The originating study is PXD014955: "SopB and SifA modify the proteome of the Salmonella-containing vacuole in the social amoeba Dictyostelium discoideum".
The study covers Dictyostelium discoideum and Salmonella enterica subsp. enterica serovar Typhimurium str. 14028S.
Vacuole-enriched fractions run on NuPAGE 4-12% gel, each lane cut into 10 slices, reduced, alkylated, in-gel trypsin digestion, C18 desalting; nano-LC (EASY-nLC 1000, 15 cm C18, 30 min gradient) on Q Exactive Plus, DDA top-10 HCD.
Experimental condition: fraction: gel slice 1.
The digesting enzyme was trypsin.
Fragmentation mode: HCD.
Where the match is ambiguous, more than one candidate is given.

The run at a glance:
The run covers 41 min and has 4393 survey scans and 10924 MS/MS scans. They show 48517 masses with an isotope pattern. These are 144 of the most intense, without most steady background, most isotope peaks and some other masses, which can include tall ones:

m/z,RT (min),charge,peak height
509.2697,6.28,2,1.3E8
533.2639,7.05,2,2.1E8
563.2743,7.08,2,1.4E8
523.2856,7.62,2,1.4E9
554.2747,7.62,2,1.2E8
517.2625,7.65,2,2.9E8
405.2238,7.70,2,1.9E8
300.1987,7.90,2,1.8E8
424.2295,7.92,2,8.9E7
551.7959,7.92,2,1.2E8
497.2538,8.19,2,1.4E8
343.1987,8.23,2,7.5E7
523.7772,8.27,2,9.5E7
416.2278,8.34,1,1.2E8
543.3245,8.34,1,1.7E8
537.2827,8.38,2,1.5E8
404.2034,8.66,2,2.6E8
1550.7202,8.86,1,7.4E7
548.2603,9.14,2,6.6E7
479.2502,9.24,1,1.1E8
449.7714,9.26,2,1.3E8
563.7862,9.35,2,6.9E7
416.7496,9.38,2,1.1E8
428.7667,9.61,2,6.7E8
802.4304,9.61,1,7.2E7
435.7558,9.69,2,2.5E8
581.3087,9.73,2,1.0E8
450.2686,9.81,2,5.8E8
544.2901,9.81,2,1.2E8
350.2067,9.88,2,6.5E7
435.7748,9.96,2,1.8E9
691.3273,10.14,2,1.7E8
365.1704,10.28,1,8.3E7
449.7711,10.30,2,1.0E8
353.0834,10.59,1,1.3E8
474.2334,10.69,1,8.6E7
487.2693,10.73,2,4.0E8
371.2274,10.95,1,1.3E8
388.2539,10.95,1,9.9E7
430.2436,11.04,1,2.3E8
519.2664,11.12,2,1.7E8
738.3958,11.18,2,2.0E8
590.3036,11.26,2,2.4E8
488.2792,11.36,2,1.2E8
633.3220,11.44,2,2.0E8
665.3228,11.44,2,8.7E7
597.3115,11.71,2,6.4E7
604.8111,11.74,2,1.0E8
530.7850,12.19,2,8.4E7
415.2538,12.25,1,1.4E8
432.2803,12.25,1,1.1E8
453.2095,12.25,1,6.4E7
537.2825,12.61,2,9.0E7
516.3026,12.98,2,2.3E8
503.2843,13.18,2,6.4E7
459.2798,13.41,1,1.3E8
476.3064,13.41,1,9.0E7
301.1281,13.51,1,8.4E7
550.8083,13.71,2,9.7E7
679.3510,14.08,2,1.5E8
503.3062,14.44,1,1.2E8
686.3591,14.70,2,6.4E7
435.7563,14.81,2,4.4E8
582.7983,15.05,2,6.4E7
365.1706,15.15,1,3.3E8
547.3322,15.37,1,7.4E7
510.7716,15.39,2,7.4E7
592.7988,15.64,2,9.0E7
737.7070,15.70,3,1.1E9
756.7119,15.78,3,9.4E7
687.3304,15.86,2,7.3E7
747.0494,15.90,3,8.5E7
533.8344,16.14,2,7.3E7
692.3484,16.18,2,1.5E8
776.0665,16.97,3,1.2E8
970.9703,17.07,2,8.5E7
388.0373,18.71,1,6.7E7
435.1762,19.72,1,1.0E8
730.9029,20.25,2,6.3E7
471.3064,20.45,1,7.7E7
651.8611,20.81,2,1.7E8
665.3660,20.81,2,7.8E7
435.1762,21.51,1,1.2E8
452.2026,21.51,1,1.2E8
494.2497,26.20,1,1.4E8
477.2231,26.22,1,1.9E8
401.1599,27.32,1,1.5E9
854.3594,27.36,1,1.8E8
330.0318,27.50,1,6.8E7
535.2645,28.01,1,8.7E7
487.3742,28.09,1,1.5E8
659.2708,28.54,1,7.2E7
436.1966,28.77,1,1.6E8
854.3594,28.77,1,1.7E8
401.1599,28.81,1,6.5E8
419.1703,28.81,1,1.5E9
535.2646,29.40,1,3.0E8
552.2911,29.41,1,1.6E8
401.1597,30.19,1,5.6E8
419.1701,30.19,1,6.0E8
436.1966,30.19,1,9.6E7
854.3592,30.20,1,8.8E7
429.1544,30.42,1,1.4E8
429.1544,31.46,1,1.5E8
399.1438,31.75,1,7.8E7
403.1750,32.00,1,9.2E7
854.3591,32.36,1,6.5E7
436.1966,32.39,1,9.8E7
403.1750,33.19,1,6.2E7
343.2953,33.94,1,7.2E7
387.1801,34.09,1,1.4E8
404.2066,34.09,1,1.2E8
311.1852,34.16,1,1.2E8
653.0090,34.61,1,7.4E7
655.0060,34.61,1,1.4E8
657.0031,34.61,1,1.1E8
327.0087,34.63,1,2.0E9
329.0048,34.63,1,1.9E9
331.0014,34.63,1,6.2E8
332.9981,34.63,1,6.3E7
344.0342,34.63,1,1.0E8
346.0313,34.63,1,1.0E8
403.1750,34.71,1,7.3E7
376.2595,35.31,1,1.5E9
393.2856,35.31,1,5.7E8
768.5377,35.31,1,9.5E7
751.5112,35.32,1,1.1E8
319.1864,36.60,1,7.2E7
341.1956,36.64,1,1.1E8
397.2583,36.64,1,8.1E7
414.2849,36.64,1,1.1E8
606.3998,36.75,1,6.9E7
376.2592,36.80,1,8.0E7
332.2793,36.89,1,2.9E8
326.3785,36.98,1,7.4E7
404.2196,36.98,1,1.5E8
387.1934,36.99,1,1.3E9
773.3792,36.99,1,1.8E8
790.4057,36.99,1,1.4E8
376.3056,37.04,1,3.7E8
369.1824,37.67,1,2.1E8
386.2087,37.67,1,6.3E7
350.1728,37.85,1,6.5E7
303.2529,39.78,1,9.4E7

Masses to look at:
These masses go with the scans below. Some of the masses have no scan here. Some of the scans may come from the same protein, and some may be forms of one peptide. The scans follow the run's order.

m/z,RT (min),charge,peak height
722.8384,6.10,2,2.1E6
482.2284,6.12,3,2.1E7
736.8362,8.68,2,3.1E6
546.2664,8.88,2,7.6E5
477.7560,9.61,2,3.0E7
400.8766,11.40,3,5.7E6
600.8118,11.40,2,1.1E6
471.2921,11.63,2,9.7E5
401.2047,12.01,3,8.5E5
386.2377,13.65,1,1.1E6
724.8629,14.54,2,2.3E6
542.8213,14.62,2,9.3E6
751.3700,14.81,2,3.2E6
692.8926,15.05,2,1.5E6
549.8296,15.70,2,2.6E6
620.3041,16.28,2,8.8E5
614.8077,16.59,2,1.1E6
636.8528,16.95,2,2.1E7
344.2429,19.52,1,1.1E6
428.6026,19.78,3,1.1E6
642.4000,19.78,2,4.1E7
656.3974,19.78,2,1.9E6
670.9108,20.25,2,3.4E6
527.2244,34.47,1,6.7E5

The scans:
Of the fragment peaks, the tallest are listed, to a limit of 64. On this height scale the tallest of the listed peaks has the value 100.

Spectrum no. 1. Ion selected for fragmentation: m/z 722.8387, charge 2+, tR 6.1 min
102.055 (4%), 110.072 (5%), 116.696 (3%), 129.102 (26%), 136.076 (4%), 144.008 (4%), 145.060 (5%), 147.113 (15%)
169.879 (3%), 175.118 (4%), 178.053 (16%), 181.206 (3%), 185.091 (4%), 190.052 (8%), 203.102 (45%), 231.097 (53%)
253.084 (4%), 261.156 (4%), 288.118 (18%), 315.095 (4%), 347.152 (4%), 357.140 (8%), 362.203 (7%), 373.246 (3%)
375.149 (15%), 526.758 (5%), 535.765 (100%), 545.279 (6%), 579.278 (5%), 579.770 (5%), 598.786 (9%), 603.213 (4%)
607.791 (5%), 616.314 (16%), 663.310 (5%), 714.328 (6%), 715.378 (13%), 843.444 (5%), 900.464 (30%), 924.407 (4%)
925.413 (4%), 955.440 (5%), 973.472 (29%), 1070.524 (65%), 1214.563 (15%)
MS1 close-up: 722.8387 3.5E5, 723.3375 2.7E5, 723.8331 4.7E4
Top candidate: TEGSPPTHFETNK (prob. 99%)
From: Vacuolar proton translocating ATPase 100 kDa subunit (vatM, Q54E04)
Ions assigned:
102.06: imm. E
110.07: imm. H
129.10: y1-H2O
145.06: int(GS)
147.11: y1
185.09: int(SP)
203.10: a2
231.10: b2
261.16: y2
288.12: b3
347.15: a4
357.14: b4-H2O
362.20: y3
375.15: b4
526.76: y9-H2O++
535.77: y9++
579.28: y10++
598.79: y11-H2O++
607.79: y11++
663.31: y12-H2O++
714.33: parent-NH3++
973.47: y8
1070.52: y9

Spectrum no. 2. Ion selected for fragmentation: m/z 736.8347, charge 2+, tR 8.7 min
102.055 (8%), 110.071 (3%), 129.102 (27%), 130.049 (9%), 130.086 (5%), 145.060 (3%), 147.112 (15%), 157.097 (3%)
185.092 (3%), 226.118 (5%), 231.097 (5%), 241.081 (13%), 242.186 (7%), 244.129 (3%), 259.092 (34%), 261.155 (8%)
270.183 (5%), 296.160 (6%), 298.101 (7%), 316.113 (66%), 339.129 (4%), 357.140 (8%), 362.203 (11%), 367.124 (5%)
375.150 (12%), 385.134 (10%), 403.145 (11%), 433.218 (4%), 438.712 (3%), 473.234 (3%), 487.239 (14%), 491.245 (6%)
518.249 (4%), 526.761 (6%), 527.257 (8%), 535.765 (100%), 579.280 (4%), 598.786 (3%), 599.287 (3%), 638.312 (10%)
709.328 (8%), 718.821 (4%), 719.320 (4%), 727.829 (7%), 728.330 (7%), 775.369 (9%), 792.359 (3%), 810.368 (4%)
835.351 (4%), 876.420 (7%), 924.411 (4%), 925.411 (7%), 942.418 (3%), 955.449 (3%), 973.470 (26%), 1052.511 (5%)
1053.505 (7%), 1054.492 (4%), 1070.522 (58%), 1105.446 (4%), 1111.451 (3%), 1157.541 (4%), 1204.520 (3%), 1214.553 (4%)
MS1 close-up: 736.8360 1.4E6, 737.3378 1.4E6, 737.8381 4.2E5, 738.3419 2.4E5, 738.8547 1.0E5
Against scan 1, the neutral mass is about 27.99 Da heavier. Shared peaks include scan 1's y1, y2, y3, y8, y9, y9++ and y10++. Shifted by that mass: that scan's b2 to 259.09, b3 to 316.11, b4 to 403.15.
Top candidate: [Formyl]-TEGSPPTHFETNK (prob. 90%)
From: Vacuolar proton translocating ATPase 100 kDa subunit (vatM, Q54E04)
Ions assigned:
102.06: a1
110.07: imm. H
129.10: y1-H2O
130.05: b1
130.09: y1-NH3
145.06: int(GS)
147.11: y1
157.10: int(SP-CO)
185.09: int(SP)
231.10: a2
241.08: b2-H2O
244.13: y2-NH3
259.09: b2
261.16: y2
296.16: int(PPT)
298.10: b3-H2O
316.11: b3
362.20: y3
375.15: a4
385.13: b4-H2O
403.15: b4
433.22: int(PPTH)
438.71: y7++
473.23: y4-H2O
487.24: y8++
491.25: y4
526.76: y9-H2O++
527.26: y9-NH3++
535.77: y9++
579.28: y10++
598.79: y11-H2O++
599.29: y11-H2O++ 13C
638.31: y5
709.33: int(PPTHFE)
727.83: parent-H2O++
728.33: parent-H2O++ 13C
775.37: y6
835.35: b8
876.42: y7
973.47: y8
1052.51: y9-H2O
1053.51: y9-NH3
1070.52: y9

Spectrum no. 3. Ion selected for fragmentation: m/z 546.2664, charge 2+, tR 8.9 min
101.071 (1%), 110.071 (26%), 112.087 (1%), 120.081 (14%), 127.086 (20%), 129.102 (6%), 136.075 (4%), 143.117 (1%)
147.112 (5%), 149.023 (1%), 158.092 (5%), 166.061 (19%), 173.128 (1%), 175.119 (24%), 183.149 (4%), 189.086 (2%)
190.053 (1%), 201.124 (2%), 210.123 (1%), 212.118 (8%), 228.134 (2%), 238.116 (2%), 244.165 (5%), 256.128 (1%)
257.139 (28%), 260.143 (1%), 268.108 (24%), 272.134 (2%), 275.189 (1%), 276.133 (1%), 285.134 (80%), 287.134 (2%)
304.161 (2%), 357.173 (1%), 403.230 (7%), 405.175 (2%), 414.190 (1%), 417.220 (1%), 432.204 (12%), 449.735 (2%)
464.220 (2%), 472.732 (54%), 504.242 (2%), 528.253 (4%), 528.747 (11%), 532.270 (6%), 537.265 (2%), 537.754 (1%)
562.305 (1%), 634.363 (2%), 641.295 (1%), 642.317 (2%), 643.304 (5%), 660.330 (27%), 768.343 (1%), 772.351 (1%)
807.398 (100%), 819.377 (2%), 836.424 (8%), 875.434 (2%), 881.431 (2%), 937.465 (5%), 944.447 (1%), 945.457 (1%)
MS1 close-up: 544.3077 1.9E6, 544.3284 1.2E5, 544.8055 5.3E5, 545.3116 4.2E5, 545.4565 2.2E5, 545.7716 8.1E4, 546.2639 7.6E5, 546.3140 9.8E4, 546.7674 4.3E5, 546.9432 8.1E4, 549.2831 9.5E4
Top candidate: FHFQEVER (prob. 99%)
From: Vacuolar proton translocating ATPase 100 kDa subunit (vatM, Q54E04)
Ions assigned:
101.07: imm. Q
110.07: imm. H
112.09: imm. R-NH3
120.08: imm. F
158.09: y1-NH3
175.12: y1
257.14: a2
276.13: int(FQ)
285.13: b2
287.13: y2-NH3
304.16: y2
403.23: y3
405.18: int(FQE)
414.19: b3-H2O
432.20: b3
464.22: y7-NH3++
472.73: y7++
504.24: int(FQEV)
532.27: y4
537.27: parent-H2O++
537.75: parent-NH3++
642.32: y5-H2O
643.30: y5-NH3
660.33: y5
807.40: y6
944.45: y7
945.46: y7 13C

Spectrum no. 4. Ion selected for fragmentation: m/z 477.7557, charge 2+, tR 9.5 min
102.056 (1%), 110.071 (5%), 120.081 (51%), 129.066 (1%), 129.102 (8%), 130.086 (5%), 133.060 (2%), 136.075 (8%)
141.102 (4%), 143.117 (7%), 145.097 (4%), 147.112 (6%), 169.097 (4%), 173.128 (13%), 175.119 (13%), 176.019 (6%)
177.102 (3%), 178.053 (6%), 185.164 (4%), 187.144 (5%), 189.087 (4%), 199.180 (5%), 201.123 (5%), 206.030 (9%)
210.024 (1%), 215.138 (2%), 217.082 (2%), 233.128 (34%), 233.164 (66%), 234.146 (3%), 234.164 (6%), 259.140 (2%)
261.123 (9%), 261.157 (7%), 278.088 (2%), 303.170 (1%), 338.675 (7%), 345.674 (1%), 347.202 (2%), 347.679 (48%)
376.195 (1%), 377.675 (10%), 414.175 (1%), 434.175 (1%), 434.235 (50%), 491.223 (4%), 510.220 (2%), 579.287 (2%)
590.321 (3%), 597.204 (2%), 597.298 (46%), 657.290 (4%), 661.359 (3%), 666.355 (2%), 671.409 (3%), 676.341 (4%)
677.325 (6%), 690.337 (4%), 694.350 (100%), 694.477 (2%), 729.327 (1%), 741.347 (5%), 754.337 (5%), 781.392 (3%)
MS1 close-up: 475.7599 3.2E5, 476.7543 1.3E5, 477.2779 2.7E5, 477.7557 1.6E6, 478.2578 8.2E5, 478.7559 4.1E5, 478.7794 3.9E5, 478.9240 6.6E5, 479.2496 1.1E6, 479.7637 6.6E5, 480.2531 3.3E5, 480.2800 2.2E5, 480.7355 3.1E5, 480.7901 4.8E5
Top candidate: FIPYSATR (prob. 85%)
From: Vacuolar proton translocating ATPase 100 kDa subunit (vatM, Q54E04)
Ions assigned:
120.08: imm. F
136.08: imm. Y
175.12: y1
233.13: int(PY-CO)
233.16: a2
259.14: y2-NH3
261.12: int(PY)
261.16: b2
338.68: y6-H2O++
347.20: y3
347.68: y6++
434.24: y4
579.29: y5-H2O
597.30: y5
676.34: y6-H2O
677.33: y6-NH3
694.35: y6

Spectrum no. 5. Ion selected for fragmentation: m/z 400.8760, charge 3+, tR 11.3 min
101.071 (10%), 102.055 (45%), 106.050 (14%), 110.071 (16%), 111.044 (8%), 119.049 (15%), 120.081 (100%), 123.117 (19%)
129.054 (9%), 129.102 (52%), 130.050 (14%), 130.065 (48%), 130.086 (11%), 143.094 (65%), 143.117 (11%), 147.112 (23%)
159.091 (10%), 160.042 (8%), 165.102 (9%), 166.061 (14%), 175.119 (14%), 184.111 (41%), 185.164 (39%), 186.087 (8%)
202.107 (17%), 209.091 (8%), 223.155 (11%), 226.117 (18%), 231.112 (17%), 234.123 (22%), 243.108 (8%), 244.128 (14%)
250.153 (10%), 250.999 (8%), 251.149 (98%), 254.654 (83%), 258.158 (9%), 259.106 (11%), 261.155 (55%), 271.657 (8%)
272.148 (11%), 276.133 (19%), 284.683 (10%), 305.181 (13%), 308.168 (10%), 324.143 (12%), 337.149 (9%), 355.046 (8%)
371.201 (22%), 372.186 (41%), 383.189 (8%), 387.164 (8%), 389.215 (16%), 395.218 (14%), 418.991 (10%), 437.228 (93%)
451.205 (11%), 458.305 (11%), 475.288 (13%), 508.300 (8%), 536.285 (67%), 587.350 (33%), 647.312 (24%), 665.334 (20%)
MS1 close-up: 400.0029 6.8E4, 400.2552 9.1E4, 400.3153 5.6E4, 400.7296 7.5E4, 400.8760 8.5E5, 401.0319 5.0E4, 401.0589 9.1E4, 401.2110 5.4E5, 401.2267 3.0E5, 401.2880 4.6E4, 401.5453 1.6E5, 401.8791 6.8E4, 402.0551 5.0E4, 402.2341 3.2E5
Top candidate: LHWVEFQNK (prob. 99%)
From: Vacuolar proton translocating ATPase 100 kDa subunit (vatM, Q54E04)
Ions assigned:
101.07: imm. Q
102.06: imm. E
110.07: imm. H
120.08: imm. F
129.10: y1-H2O
130.09: y1-NH3
147.11: y1
159.09: imm. W
223.16: a2
243.11: int(QN)
244.13: y2-NH3
251.15: b2
261.16: y2
276.13: int(FQ)
324.14: int(HW)
371.20: y3-H2O
372.19: y3-NH3
389.22: y3
437.23: b3
536.29: y4
647.31: y5-H2O
665.33: b5

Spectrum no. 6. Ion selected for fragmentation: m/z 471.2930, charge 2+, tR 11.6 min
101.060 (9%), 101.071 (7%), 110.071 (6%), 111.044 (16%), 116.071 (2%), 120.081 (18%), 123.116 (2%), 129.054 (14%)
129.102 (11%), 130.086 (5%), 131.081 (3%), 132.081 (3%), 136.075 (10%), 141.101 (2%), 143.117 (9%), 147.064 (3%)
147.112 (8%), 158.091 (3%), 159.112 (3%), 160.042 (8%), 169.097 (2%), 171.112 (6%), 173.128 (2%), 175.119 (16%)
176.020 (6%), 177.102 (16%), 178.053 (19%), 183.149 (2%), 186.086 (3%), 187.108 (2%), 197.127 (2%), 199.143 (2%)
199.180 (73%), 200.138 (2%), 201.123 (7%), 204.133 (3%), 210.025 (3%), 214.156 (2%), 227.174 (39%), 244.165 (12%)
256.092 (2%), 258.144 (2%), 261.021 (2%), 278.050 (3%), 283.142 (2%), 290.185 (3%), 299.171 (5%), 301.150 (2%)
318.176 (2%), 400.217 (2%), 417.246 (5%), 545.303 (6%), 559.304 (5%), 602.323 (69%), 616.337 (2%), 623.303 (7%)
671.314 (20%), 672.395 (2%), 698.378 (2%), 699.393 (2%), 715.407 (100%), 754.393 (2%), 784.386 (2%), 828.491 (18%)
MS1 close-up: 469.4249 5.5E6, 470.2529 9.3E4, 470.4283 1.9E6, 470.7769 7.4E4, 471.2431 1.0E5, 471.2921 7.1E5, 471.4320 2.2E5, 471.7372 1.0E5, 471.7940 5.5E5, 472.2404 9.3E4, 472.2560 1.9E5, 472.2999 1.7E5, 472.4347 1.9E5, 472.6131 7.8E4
Top candidate: ILIGQVE[Methyl]R (prob. 90%)
From: Vacuolar proton translocating ATPase 100 kDa subunit (vatM, Q54E04)
Ions assigned:
101.07: imm. Q
143.12: int(IG-CO)
158.09: y1-NH3
171.11: int(IG)
175.12: y1
186.09: int(GQ)
199.18: a2
227.17: b2
299.17: int(IGQ)
301.15: y2-NH3
318.18: y2
400.22: y3-NH3
417.25: y3
545.30: y4
602.32: y5
698.38: y6-NH3
715.41: y6
828.49: y7

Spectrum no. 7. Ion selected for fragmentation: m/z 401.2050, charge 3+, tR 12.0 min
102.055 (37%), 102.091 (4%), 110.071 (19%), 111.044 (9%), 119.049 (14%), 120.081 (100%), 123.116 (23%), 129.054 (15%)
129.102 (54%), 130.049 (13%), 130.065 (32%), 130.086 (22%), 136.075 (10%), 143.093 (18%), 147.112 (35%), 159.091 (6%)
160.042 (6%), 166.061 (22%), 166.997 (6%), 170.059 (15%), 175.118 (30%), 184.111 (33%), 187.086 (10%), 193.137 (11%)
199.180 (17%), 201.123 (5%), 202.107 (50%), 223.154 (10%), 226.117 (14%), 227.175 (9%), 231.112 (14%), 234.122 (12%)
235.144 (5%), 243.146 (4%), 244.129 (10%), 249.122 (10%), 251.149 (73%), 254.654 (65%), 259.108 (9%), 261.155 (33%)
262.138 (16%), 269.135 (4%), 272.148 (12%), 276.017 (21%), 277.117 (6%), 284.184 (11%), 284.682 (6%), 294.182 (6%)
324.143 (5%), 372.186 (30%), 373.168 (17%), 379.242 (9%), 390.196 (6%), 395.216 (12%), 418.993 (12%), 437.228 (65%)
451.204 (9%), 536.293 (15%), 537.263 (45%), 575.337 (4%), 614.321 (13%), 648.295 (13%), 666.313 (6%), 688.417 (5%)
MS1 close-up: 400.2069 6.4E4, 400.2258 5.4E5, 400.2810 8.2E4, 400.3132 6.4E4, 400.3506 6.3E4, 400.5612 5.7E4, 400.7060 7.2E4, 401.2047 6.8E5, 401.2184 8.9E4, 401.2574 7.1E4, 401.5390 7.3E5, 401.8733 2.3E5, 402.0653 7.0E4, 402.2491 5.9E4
Relative to scan 5, the neutral mass is about 0.99 Da heavier. Recurring here: scan 5's b2, b3, y1 and y2. Moved by the same mass: that scan's y3 to 390.20, y4 to 537.26.
Top candidate: LHWVEFQ[Deamidated]NK (prob. 65%); LHWVEFQN[Deamidated]K (prob. 30%)
From: Vacuolar proton translocating ATPase 100 kDa subunit (vatM, Q54E04)
Ions assigned (first sequence):
102.06: imm. E
110.07: imm. H
120.08: imm. F
129.10: y1-H2O
130.09: y1-NH3
147.11: y1
159.09: imm. W
187.09: y3-NH3++
223.15: a2
243.15: y2-H2O
244.13: y2-NH3
251.15: b2
261.16: y2
269.14: y4++
372.19: y3-H2O
373.17: y3-NH3
390.20: y3
437.23: b3
536.29: b4
537.26: y4
648.30: y5-H2O
666.31: y5

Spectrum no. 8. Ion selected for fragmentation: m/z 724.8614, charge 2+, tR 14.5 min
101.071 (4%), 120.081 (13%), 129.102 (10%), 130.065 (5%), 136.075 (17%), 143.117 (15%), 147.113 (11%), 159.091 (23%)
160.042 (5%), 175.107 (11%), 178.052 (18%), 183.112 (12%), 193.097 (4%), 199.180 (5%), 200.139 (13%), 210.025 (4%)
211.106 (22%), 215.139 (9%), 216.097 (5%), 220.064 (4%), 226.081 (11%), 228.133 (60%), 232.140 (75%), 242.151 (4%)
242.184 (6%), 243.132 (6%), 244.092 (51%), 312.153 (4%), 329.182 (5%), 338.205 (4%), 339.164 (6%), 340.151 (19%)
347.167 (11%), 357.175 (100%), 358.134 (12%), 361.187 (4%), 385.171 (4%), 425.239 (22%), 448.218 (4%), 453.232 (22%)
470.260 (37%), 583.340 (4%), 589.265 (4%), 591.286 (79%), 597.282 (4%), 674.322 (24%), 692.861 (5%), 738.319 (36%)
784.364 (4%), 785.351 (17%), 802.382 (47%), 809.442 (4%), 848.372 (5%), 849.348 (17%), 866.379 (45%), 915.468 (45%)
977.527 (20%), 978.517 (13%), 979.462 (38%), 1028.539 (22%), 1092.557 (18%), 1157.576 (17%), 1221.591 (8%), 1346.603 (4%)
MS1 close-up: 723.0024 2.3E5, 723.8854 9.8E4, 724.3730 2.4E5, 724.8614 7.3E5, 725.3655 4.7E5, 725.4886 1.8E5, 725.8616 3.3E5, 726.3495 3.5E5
Top candidate: LNELIQM[Oxidation]PFDGR (prob. 99%)
From: Vacuolar proton translocating ATPase 100 kDa subunit (vatM, Q54E04)
Ions assigned:
101.07: imm. Q
120.08: imm. F
200.14: a2
211.11: b2-NH3
215.14: int(EL-CO)
228.13: b2
232.14: y2
242.15: int(IQ)
243.13: int(EL)
329.18: a3
339.16: b3-H2O
340.15: b3-NH3
347.17: y3
357.18: b3
453.23: b4-NH3
470.26: b4
583.34: b5
591.29: y5
674.32: y6-CH4SO
692.86: parent-CH4SO++
738.32: y6
802.38: y7-CH4SO
848.37: y7-H2O
849.35: y7-NH3
866.38: y7
915.47: y8-CH4SO
979.46: y8
1092.56: y9
1221.59: y10
Likely interfering peptide: NENIPALVYETGK (2+, m/z 724.37): y1 147.11, b2 244.09, b3 358.13, y5 597.28, y7 809.44, y9 977.53

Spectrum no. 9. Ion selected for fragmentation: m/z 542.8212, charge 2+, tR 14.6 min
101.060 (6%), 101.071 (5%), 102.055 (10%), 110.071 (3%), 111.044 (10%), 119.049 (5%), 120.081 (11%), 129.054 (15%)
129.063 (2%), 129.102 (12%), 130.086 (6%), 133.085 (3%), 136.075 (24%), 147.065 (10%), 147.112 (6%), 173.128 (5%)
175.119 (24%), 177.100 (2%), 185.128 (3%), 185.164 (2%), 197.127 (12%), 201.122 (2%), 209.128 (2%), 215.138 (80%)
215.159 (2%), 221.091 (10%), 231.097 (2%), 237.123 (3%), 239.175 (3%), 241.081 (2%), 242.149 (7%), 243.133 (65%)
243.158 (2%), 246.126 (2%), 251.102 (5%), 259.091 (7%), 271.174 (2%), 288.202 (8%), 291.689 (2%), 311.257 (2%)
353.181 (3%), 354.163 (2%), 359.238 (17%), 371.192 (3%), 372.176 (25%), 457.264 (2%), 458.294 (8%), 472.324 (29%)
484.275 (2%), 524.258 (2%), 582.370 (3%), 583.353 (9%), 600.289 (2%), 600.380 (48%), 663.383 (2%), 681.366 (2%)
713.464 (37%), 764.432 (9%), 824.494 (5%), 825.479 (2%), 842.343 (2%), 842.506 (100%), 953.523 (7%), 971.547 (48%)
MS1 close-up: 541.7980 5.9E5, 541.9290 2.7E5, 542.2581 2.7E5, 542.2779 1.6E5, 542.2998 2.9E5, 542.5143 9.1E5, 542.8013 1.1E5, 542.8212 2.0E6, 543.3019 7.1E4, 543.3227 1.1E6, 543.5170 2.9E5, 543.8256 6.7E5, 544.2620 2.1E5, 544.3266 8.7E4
Top candidate: IEEIQLALR (prob. 99%)
From: Vacuolar proton translocating ATPase 100 kDa subunit (vatM, Q54E04)
Ions assigned:
101.07: imm. Q
102.06: imm. E
175.12: y1
185.13: int(LA)
215.14: a2
231.10: int(EE-CO)
241.08: int(EE-H2O)
242.15: int(IQ)
243.13: b2
259.09: int(EE)
271.17: y2-NH3
288.20: y2
353.18: int(EIQ-H2O)
354.16: b3-H2O
359.24: y3
371.19: int(EIQ)
372.18: b3
472.32: y4
484.28: int(EIQL)
583.35: y5-NH3
600.38: y5
713.46: y6
824.49: y7-H2O
825.48: y7-NH3
842.51: y7
971.55: y8

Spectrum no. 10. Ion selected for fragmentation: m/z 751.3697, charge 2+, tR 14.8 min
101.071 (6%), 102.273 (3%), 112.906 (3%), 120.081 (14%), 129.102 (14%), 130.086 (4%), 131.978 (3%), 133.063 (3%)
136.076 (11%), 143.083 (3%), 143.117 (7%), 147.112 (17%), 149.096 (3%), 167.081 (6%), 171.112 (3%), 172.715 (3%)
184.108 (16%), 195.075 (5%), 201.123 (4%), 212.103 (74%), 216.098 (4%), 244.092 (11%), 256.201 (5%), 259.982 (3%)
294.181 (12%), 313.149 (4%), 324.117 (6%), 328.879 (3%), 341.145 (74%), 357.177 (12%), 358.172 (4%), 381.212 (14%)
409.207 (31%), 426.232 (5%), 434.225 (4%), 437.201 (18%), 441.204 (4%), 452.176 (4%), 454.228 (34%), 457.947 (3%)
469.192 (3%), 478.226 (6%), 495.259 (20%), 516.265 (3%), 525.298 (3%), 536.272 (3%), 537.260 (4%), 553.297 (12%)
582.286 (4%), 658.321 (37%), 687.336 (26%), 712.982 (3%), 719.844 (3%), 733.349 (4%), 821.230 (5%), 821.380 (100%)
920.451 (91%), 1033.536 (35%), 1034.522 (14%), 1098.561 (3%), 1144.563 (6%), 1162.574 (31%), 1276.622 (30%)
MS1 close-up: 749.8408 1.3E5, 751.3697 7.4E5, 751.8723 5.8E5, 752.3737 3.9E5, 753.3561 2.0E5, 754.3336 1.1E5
Top candidate: GAPNELVYYNSFK (prob. 99%)
From: Vacuolar proton translocating ATPase 100 kDa subunit (vatM, Q54E04)
Ions assigned:
101.07: a2
120.08: imm. F
129.10: y1-H2O
130.09: y1-NH3
136.08: imm. Y
147.11: y1
184.11: int(PN-CO)
212.10: int(PN)
216.10: int(NE-CO)
244.09: int(NE)
294.18: y2
341.15: int(PNE)
357.18: int(NEL)
381.21: y3
452.18: b5-NH3
454.23: int(PNEL)
478.23: y4-NH3
495.26: y4
553.30: int(PNELV)
582.29: b6
658.32: y5
687.34: y11++
821.38: y6
920.45: y7
1033.54: y8
1144.56: y9-H2O
1162.57: y9
1276.62: y10

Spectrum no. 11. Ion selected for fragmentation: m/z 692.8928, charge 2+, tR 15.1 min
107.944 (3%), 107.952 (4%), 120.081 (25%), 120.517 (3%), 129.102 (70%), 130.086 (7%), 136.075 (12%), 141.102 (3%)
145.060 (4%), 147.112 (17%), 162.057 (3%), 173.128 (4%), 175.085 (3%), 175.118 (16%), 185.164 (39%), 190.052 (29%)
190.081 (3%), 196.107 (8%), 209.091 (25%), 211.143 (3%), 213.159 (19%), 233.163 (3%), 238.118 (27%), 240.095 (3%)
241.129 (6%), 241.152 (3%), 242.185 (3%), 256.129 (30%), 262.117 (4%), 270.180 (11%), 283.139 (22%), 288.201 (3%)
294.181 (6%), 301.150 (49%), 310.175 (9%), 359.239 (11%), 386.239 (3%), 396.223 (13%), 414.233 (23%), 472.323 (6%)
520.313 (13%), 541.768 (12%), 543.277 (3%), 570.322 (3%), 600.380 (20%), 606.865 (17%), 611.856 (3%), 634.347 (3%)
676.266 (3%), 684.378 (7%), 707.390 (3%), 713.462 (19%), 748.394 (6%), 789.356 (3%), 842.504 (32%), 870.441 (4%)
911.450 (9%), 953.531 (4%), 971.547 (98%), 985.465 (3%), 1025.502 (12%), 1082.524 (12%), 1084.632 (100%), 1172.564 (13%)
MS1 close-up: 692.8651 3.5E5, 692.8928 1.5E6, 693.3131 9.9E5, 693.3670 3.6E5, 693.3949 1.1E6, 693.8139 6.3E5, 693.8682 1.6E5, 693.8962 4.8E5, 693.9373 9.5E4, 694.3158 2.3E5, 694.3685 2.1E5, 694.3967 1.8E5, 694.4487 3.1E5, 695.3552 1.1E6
Relative to scan 9, the neutral mass is about 300.14 Da heavier. The peaks in common include scan 9's y1, y2, y3, y4, y5, y6, y7 and y8. Moved by the same mass: scan 9's b2 to 543.28 (b4 here).
Top candidate: D[Carbamidomethyl]KIEEIQLALR (prob. 55%); [Carbamidomethyl]-DKIEEIQLALR (prob. 30%)
From: Vacuolar proton translocating ATPase 100 kDa subunit (vatM, Q54E04)
Ions assigned (first sequence):
145.06: a1
175.12: y1
242.19: int(KI)
283.14: b2-H2O
288.20: y2
301.15: b2
359.24: y3
386.24: a3
396.22: b3-H2O
414.23: b3
472.32: y4
543.28: b4
600.38: y5
606.87: y10++
684.38: parent-NH3++
713.46: y6
842.50: y7
953.53: y8-H2O
971.55: y8
1084.63: y9

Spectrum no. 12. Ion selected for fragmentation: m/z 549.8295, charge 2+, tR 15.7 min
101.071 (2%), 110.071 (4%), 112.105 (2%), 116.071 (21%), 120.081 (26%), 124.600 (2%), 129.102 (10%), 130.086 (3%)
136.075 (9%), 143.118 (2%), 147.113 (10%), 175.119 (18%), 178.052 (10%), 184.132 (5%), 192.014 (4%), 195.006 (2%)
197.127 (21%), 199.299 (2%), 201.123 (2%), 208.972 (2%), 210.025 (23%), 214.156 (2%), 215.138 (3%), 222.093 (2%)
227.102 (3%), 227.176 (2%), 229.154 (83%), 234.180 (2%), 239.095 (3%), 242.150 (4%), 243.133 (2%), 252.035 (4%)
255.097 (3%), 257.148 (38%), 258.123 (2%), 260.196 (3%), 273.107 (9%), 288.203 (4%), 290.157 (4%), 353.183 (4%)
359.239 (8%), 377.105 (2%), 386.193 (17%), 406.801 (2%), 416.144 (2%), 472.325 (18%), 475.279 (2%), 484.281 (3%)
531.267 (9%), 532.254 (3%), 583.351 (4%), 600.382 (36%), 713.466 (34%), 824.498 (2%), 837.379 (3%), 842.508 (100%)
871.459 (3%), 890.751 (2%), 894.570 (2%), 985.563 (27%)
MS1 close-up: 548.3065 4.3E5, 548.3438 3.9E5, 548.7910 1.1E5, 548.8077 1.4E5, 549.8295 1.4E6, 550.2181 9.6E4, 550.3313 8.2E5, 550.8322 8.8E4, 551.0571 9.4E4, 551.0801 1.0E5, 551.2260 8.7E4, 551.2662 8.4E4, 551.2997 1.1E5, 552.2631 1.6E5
Relative to scan 9, the neutral mass is about 14.02 Da heavier. The peaks in common include scan 9's y1, y2, y3, y4, y5, y6 and y7. Moved by the same mass: that scan's b2 to 257.15, b3 to 386.19, y8 to 985.56.
Top candidate: IE[Methyl]EIQLALR (prob. 90%)
From: Vacuolar proton translocating ATPase 100 kDa subunit (vatM, Q54E04)
Ions assigned:
101.07: imm. Q
175.12: y1
214.16: int(IQ-CO)
215.14: int(EI-CO)
229.15: a2
242.15: int(IQ)
243.13: int(EI)
255.10: int(E[Methyl]E-H2O)
257.15: b2
273.11: int(E[Methyl]E)
288.20: y2
359.24: y3
386.19: b3
472.33: y4
484.28: y8-H2O++
583.35: y5-NH3
600.38: y5
713.47: y6
824.50: y7-H2O
842.51: y7
985.56: y8

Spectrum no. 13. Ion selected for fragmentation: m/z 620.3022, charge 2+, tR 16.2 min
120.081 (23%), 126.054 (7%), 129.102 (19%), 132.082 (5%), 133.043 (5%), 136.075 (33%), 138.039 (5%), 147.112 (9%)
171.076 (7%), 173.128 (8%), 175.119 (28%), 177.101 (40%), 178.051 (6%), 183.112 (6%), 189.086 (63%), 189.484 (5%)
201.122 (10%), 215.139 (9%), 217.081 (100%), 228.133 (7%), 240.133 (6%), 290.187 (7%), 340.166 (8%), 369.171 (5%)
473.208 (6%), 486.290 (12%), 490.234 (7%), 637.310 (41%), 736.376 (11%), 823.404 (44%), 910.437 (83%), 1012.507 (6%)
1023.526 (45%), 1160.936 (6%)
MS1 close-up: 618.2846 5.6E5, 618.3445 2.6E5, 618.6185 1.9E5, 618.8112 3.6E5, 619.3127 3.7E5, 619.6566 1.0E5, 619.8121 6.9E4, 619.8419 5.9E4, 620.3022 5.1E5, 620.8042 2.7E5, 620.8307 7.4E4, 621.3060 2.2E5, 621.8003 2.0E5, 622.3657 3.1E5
Top candidate: SELSSVFWER (prob. 99%)
From: Vacuolar proton translocating ATPase 100 kDa subunit (vatM, Q54E04)
Ions assigned:
120.08: imm. F
173.13: int(LS-CO)
175.12: y1
183.11: int(LS-H2O)
189.09: a2
201.12: int(LS)
217.08: b2
473.21: y3-NH3
490.23: y3
637.31: y4
736.38: y5
823.40: y6
910.44: y7
1023.53: y8

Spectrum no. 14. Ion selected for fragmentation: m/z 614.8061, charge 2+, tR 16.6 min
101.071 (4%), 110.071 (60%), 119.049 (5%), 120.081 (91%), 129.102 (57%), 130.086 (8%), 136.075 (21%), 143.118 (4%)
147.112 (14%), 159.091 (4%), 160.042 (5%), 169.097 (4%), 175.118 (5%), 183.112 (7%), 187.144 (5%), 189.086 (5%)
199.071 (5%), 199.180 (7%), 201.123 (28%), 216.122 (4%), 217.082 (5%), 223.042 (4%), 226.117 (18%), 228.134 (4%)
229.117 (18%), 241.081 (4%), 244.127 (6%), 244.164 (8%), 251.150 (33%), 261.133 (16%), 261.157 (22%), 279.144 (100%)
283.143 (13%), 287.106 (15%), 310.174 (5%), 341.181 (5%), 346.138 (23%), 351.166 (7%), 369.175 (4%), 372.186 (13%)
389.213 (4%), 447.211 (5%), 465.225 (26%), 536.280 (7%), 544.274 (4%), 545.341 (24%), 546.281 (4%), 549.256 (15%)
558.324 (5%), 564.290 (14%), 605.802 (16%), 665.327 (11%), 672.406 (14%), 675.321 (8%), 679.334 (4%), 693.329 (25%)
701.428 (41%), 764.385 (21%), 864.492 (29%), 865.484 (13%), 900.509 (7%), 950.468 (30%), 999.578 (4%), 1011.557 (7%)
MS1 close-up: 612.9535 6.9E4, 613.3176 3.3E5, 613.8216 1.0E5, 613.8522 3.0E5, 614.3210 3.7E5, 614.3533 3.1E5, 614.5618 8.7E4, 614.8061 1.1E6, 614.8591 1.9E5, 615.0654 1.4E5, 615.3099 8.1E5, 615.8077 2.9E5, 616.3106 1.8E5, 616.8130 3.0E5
Against scan 5, the neutral mass is about 27.99 Da heavier. Recurring here: that scan's y1, y2, y3 and y4. Moved by the same mass: scan 5's b2 to 279.14, b3 to 465.23, b5 to 693.33.
Top candidate: [Formyl]-LHWVEFQNK (prob. 85%)
From: Vacuolar proton translocating ATPase 100 kDa subunit (vatM, Q54E04)
Ions assigned:
101.07: imm. Q
110.07: imm. H
120.08: imm. F
129.10: y1-H2O
130.09: y1-NH3
147.11: y1
159.09: imm. W
201.12: int(VE-CO)
229.12: int(VE)
244.13: y2-NH3
251.15: a2
261.13: b2-H2O
261.16: y2
279.14: b2
372.19: y3-NH3
389.21: y3
447.21: b3-H2O
465.23: b3
536.28: y4
544.27: y8++
546.28: b4-H2O
564.29: b4
605.80: parent-H2O++
665.33: y5
675.32: b5-H2O
693.33: b5
764.39: y6
950.47: y7

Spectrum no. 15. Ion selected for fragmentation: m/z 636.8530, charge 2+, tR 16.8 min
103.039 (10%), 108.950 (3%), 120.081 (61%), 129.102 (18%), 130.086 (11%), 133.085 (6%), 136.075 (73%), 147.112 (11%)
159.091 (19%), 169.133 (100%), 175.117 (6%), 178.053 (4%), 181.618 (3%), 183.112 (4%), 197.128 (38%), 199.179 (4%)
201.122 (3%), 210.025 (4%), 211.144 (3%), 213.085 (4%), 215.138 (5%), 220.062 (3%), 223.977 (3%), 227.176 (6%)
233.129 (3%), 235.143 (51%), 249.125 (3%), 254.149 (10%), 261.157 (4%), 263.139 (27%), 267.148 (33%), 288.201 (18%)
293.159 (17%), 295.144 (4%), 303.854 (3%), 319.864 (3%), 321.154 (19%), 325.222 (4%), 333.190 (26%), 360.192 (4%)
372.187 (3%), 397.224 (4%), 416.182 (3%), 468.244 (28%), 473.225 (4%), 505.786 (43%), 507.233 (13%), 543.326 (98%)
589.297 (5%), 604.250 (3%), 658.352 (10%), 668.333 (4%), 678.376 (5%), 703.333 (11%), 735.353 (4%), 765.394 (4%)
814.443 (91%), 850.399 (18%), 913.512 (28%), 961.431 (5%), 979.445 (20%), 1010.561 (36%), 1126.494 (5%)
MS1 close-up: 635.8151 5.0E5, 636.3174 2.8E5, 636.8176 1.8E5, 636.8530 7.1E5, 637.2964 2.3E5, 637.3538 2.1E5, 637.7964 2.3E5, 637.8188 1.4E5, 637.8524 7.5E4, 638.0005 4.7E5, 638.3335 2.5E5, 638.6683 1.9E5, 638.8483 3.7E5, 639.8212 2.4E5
Top candidate: VYPVGVDPLWK (prob. 99%)
From: Vacuolar proton translocating ATPase 100 kDa subunit (vatM, Q54E04)
Ions assigned:
129.10: y1-H2O
130.09: y1-NH3
136.08: imm. Y
147.11: y1
159.09: imm. W
169.13: int(PV-CO)
197.13: int(PV)
211.14: int(PL)
213.09: int(DP)
235.14: a2
254.15: int(PVG)
263.14: b2
333.19: y2
360.19: b3
397.22: int(PLW)
468.24: int(PVGVD)
505.79: y9++
543.33: y4
658.35: y5
814.44: y7
913.51: y8
1010.56: y9

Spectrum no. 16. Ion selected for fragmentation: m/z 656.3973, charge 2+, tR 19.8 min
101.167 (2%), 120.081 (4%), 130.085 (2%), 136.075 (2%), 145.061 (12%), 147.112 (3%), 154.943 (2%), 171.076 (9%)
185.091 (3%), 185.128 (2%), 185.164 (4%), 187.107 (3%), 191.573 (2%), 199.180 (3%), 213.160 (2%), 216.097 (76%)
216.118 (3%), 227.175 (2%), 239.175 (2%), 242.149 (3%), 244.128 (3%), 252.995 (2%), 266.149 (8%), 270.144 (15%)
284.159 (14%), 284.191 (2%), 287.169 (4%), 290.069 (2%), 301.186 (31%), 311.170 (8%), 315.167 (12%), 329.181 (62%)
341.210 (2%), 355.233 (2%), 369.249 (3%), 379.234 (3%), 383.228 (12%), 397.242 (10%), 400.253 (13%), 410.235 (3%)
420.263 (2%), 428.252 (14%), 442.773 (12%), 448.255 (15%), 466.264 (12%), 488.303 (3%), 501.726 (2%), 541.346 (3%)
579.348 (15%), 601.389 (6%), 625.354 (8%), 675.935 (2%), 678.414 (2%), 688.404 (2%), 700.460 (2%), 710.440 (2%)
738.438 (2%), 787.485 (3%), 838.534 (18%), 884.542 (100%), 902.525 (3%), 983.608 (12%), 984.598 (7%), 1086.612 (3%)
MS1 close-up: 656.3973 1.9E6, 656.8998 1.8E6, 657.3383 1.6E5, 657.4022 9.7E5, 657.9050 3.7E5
Top candidate: SGALVPSVLS[Formyl]IIK (prob. 85%)
From: Vacuolar proton translocating ATPase 100 kDa subunit (vatM, Q54E04)
Ions assigned:
130.09: y1-NH3
145.06: b2
147.11: y1
185.09: int(PS)
185.13: int(AL)
185.16: int(LV-CO)
187.11: int(SV)
199.18: int(II-CO)
213.16: int(LV)
216.10: b3
227.18: int(II)
242.15: int(GAL)
266.15: int(VPS-H2O)
284.16: int(VPS)
301.19: a4
311.17: b4-H2O
329.18: b4
383.23: int(VPSV)
397.24: int(LVPS)
400.25: a5
410.24: b5-H2O
428.25: b5
442.77: y8++
488.30: y4
601.39: y5
625.35: int(PSVLS[Formyl]I)
700.46: y6
787.49: y7
884.54: y8
983.61: y9

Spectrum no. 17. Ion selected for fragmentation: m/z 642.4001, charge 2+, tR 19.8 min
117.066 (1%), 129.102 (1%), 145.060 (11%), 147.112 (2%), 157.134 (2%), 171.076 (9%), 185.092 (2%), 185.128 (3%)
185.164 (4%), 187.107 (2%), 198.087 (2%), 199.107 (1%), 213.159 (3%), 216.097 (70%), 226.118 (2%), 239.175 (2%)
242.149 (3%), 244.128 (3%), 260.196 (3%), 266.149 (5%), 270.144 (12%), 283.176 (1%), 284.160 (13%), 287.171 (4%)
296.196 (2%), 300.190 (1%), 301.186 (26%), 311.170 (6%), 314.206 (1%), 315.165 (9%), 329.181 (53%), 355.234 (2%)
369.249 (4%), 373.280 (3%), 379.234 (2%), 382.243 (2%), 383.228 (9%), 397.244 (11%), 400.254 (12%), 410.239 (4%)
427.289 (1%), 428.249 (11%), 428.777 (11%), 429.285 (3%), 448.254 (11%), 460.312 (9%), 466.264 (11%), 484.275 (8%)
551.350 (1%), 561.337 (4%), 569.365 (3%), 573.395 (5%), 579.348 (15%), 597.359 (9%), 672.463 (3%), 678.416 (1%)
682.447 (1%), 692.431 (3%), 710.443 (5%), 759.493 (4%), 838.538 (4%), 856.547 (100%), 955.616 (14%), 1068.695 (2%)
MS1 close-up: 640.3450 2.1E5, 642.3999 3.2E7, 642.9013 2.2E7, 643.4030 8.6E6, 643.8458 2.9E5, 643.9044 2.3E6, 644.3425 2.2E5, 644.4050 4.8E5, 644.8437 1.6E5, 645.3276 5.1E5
Compared with scan 16, this peptide measures about 27.99 Da lighter. Shared peaks include that scan's b2, b3, b4, b5 and y1. Shifted by that mass: scan 16's y4 to 460.31, y5 to 573.40, y6 to 672.46, y7 to 759.49, y8 to 856.55.
Top candidate: SGALVPSVLSIIK (prob. 99%)
From: Vacuolar proton translocating ATPase 100 kDa subunit (vatM, Q54E04)
Ions assigned:
117.07: a2
129.10: y1-H2O
145.06: b2
147.11: y1
157.13: int(AL-CO)
185.09: int(PS)
185.13: int(AL)
185.16: int(LV-CO)
187.11: int(SV)
198.09: b3-H2O
213.16: int(LV)
216.10: b3
242.15: int(GAL)
260.20: y2
266.15: int(VPS-H2O)
284.16: int(VPS)
296.20: int(LSI-H2O)
300.19: int(SVL)
301.19: a4
311.17: b4-H2O
314.21: int(LSI)
329.18: b4
373.28: y3
383.23: int(VPSV)
397.24: int(LVPS)
400.25: a5
410.24: b5-H2O
427.29: int(LSII)
428.25: b5
428.78: y8++
460.31: y4
484.28: int(PSVLS)
573.40: y5
597.36: int(PSVLSI)
672.46: y6
759.49: y7
838.54: y8-H2O
856.55: y8
955.62: y9
1068.70: y10

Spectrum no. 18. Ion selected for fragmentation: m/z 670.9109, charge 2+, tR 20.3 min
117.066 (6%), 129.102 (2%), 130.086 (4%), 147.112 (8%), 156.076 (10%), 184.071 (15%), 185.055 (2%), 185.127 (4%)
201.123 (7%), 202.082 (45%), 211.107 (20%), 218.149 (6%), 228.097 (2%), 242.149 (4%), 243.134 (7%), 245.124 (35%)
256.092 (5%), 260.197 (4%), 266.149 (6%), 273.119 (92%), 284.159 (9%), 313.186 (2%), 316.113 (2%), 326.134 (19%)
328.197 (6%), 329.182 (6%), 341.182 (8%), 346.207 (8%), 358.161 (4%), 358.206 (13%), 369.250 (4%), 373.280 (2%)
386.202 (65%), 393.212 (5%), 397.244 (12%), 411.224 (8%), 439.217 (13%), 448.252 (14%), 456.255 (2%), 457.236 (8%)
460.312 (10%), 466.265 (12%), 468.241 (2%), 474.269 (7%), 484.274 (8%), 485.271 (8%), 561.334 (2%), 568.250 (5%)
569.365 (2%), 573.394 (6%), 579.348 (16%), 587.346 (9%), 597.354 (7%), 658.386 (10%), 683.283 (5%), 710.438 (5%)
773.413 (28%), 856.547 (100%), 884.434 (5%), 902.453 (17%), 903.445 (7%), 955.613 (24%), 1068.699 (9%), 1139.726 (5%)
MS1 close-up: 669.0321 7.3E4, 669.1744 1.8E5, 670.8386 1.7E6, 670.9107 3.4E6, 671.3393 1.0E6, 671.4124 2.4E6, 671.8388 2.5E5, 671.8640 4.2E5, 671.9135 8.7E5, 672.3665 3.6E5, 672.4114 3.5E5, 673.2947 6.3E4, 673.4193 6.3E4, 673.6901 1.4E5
Compared with scan 17, this peptide measures about 57.02 Da heavier. Shared peaks include scan 17's y1, y2, y3, y4, y5, y8, y9 and y10. Moved by the same mass: that scan's b2 to 202.08, b3 to 273.12, b4 to 386.20, b5 to 485.27.
Top candidate: [Carbamidomethyl]-SGALVPSVLSIIK (prob. 70%)
From: Vacuolar proton translocating ATPase 100 kDa subunit (vatM, Q54E04), if the peptide is right
Ions assigned:
117.07: a1
129.10: y1-H2O
130.09: y1-NH3
147.11: y1
184.07: b2-H2O
185.13: int(AL)
201.12: int(LS)
202.08: b2
242.15: int(GAL)
245.12: a3
260.20: y2
266.15: int(VPS-H2O)
273.12: b3
284.16: int(VPS)
358.21: a4
373.28: y3
386.20: b4
397.24: int(LVPS)
460.31: y4
484.27: int(PSVLS)
485.27: b5
573.39: y5
597.35: int(PSVLSI)
856.55: y8
955.61: y9
1068.70: y10
1139.73: y11

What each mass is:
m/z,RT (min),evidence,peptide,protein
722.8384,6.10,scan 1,TEGSPPTHFETNK,vatM
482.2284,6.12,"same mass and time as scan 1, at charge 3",TEGSPPTHFETNK,vatM
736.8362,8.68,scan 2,[Formyl]-TEGSPPTHFETNK,vatM
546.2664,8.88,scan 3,FHFQEVER,vatM
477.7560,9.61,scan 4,FIPYSATR,vatM
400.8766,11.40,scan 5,LHWVEFQNK,vatM
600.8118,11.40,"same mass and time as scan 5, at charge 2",LHWVEFQNK,vatM
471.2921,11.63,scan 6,ILIGQVE[Methyl]R,vatM
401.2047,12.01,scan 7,LHWVEFQ[Deamidated]NK (site uncertain),vatM
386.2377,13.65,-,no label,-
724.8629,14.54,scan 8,LNELIQM[Oxidation]PFDGR,vatM
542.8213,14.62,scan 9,IEEIQLALR,vatM
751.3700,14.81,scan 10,GAPNELVYYNSFK,vatM
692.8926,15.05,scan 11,D[Carbamidomethyl]KIEEIQLALR (site uncertain),vatM
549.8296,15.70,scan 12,IE[Methyl]EIQLALR,vatM
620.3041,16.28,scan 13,SELSSVFWER,vatM
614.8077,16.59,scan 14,[Formyl]-LHWVEFQNK,vatM
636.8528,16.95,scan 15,VYPVGVDPLWK,vatM
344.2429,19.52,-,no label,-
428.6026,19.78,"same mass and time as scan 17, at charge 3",SGALVPSVLSIIK,vatM
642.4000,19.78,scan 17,SGALVPSVLSIIK,vatM
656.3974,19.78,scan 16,SGALVPSVLS[Formyl]IIK,vatM
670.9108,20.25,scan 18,[Carbamidomethyl]-SGALVPSVLSIIK (uncertain),"vatM, if the peptide is right"
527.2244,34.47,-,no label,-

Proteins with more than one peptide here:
- Scans 1, 2, 3, 4, 5, 6, 7, 8, 9, 10, 11, 12, 13, 14, 15, 16 and 17: 12 peptides of Vacuolar proton translocating ATPase 100 kDa subunit (vatM, Q54E04). These scans cover residues 342-352, 358-383, 449-460, 509-532, 662-669, 731-748, 784-792 and 801-808 of its 815 residues. Scan 18 may belong here too.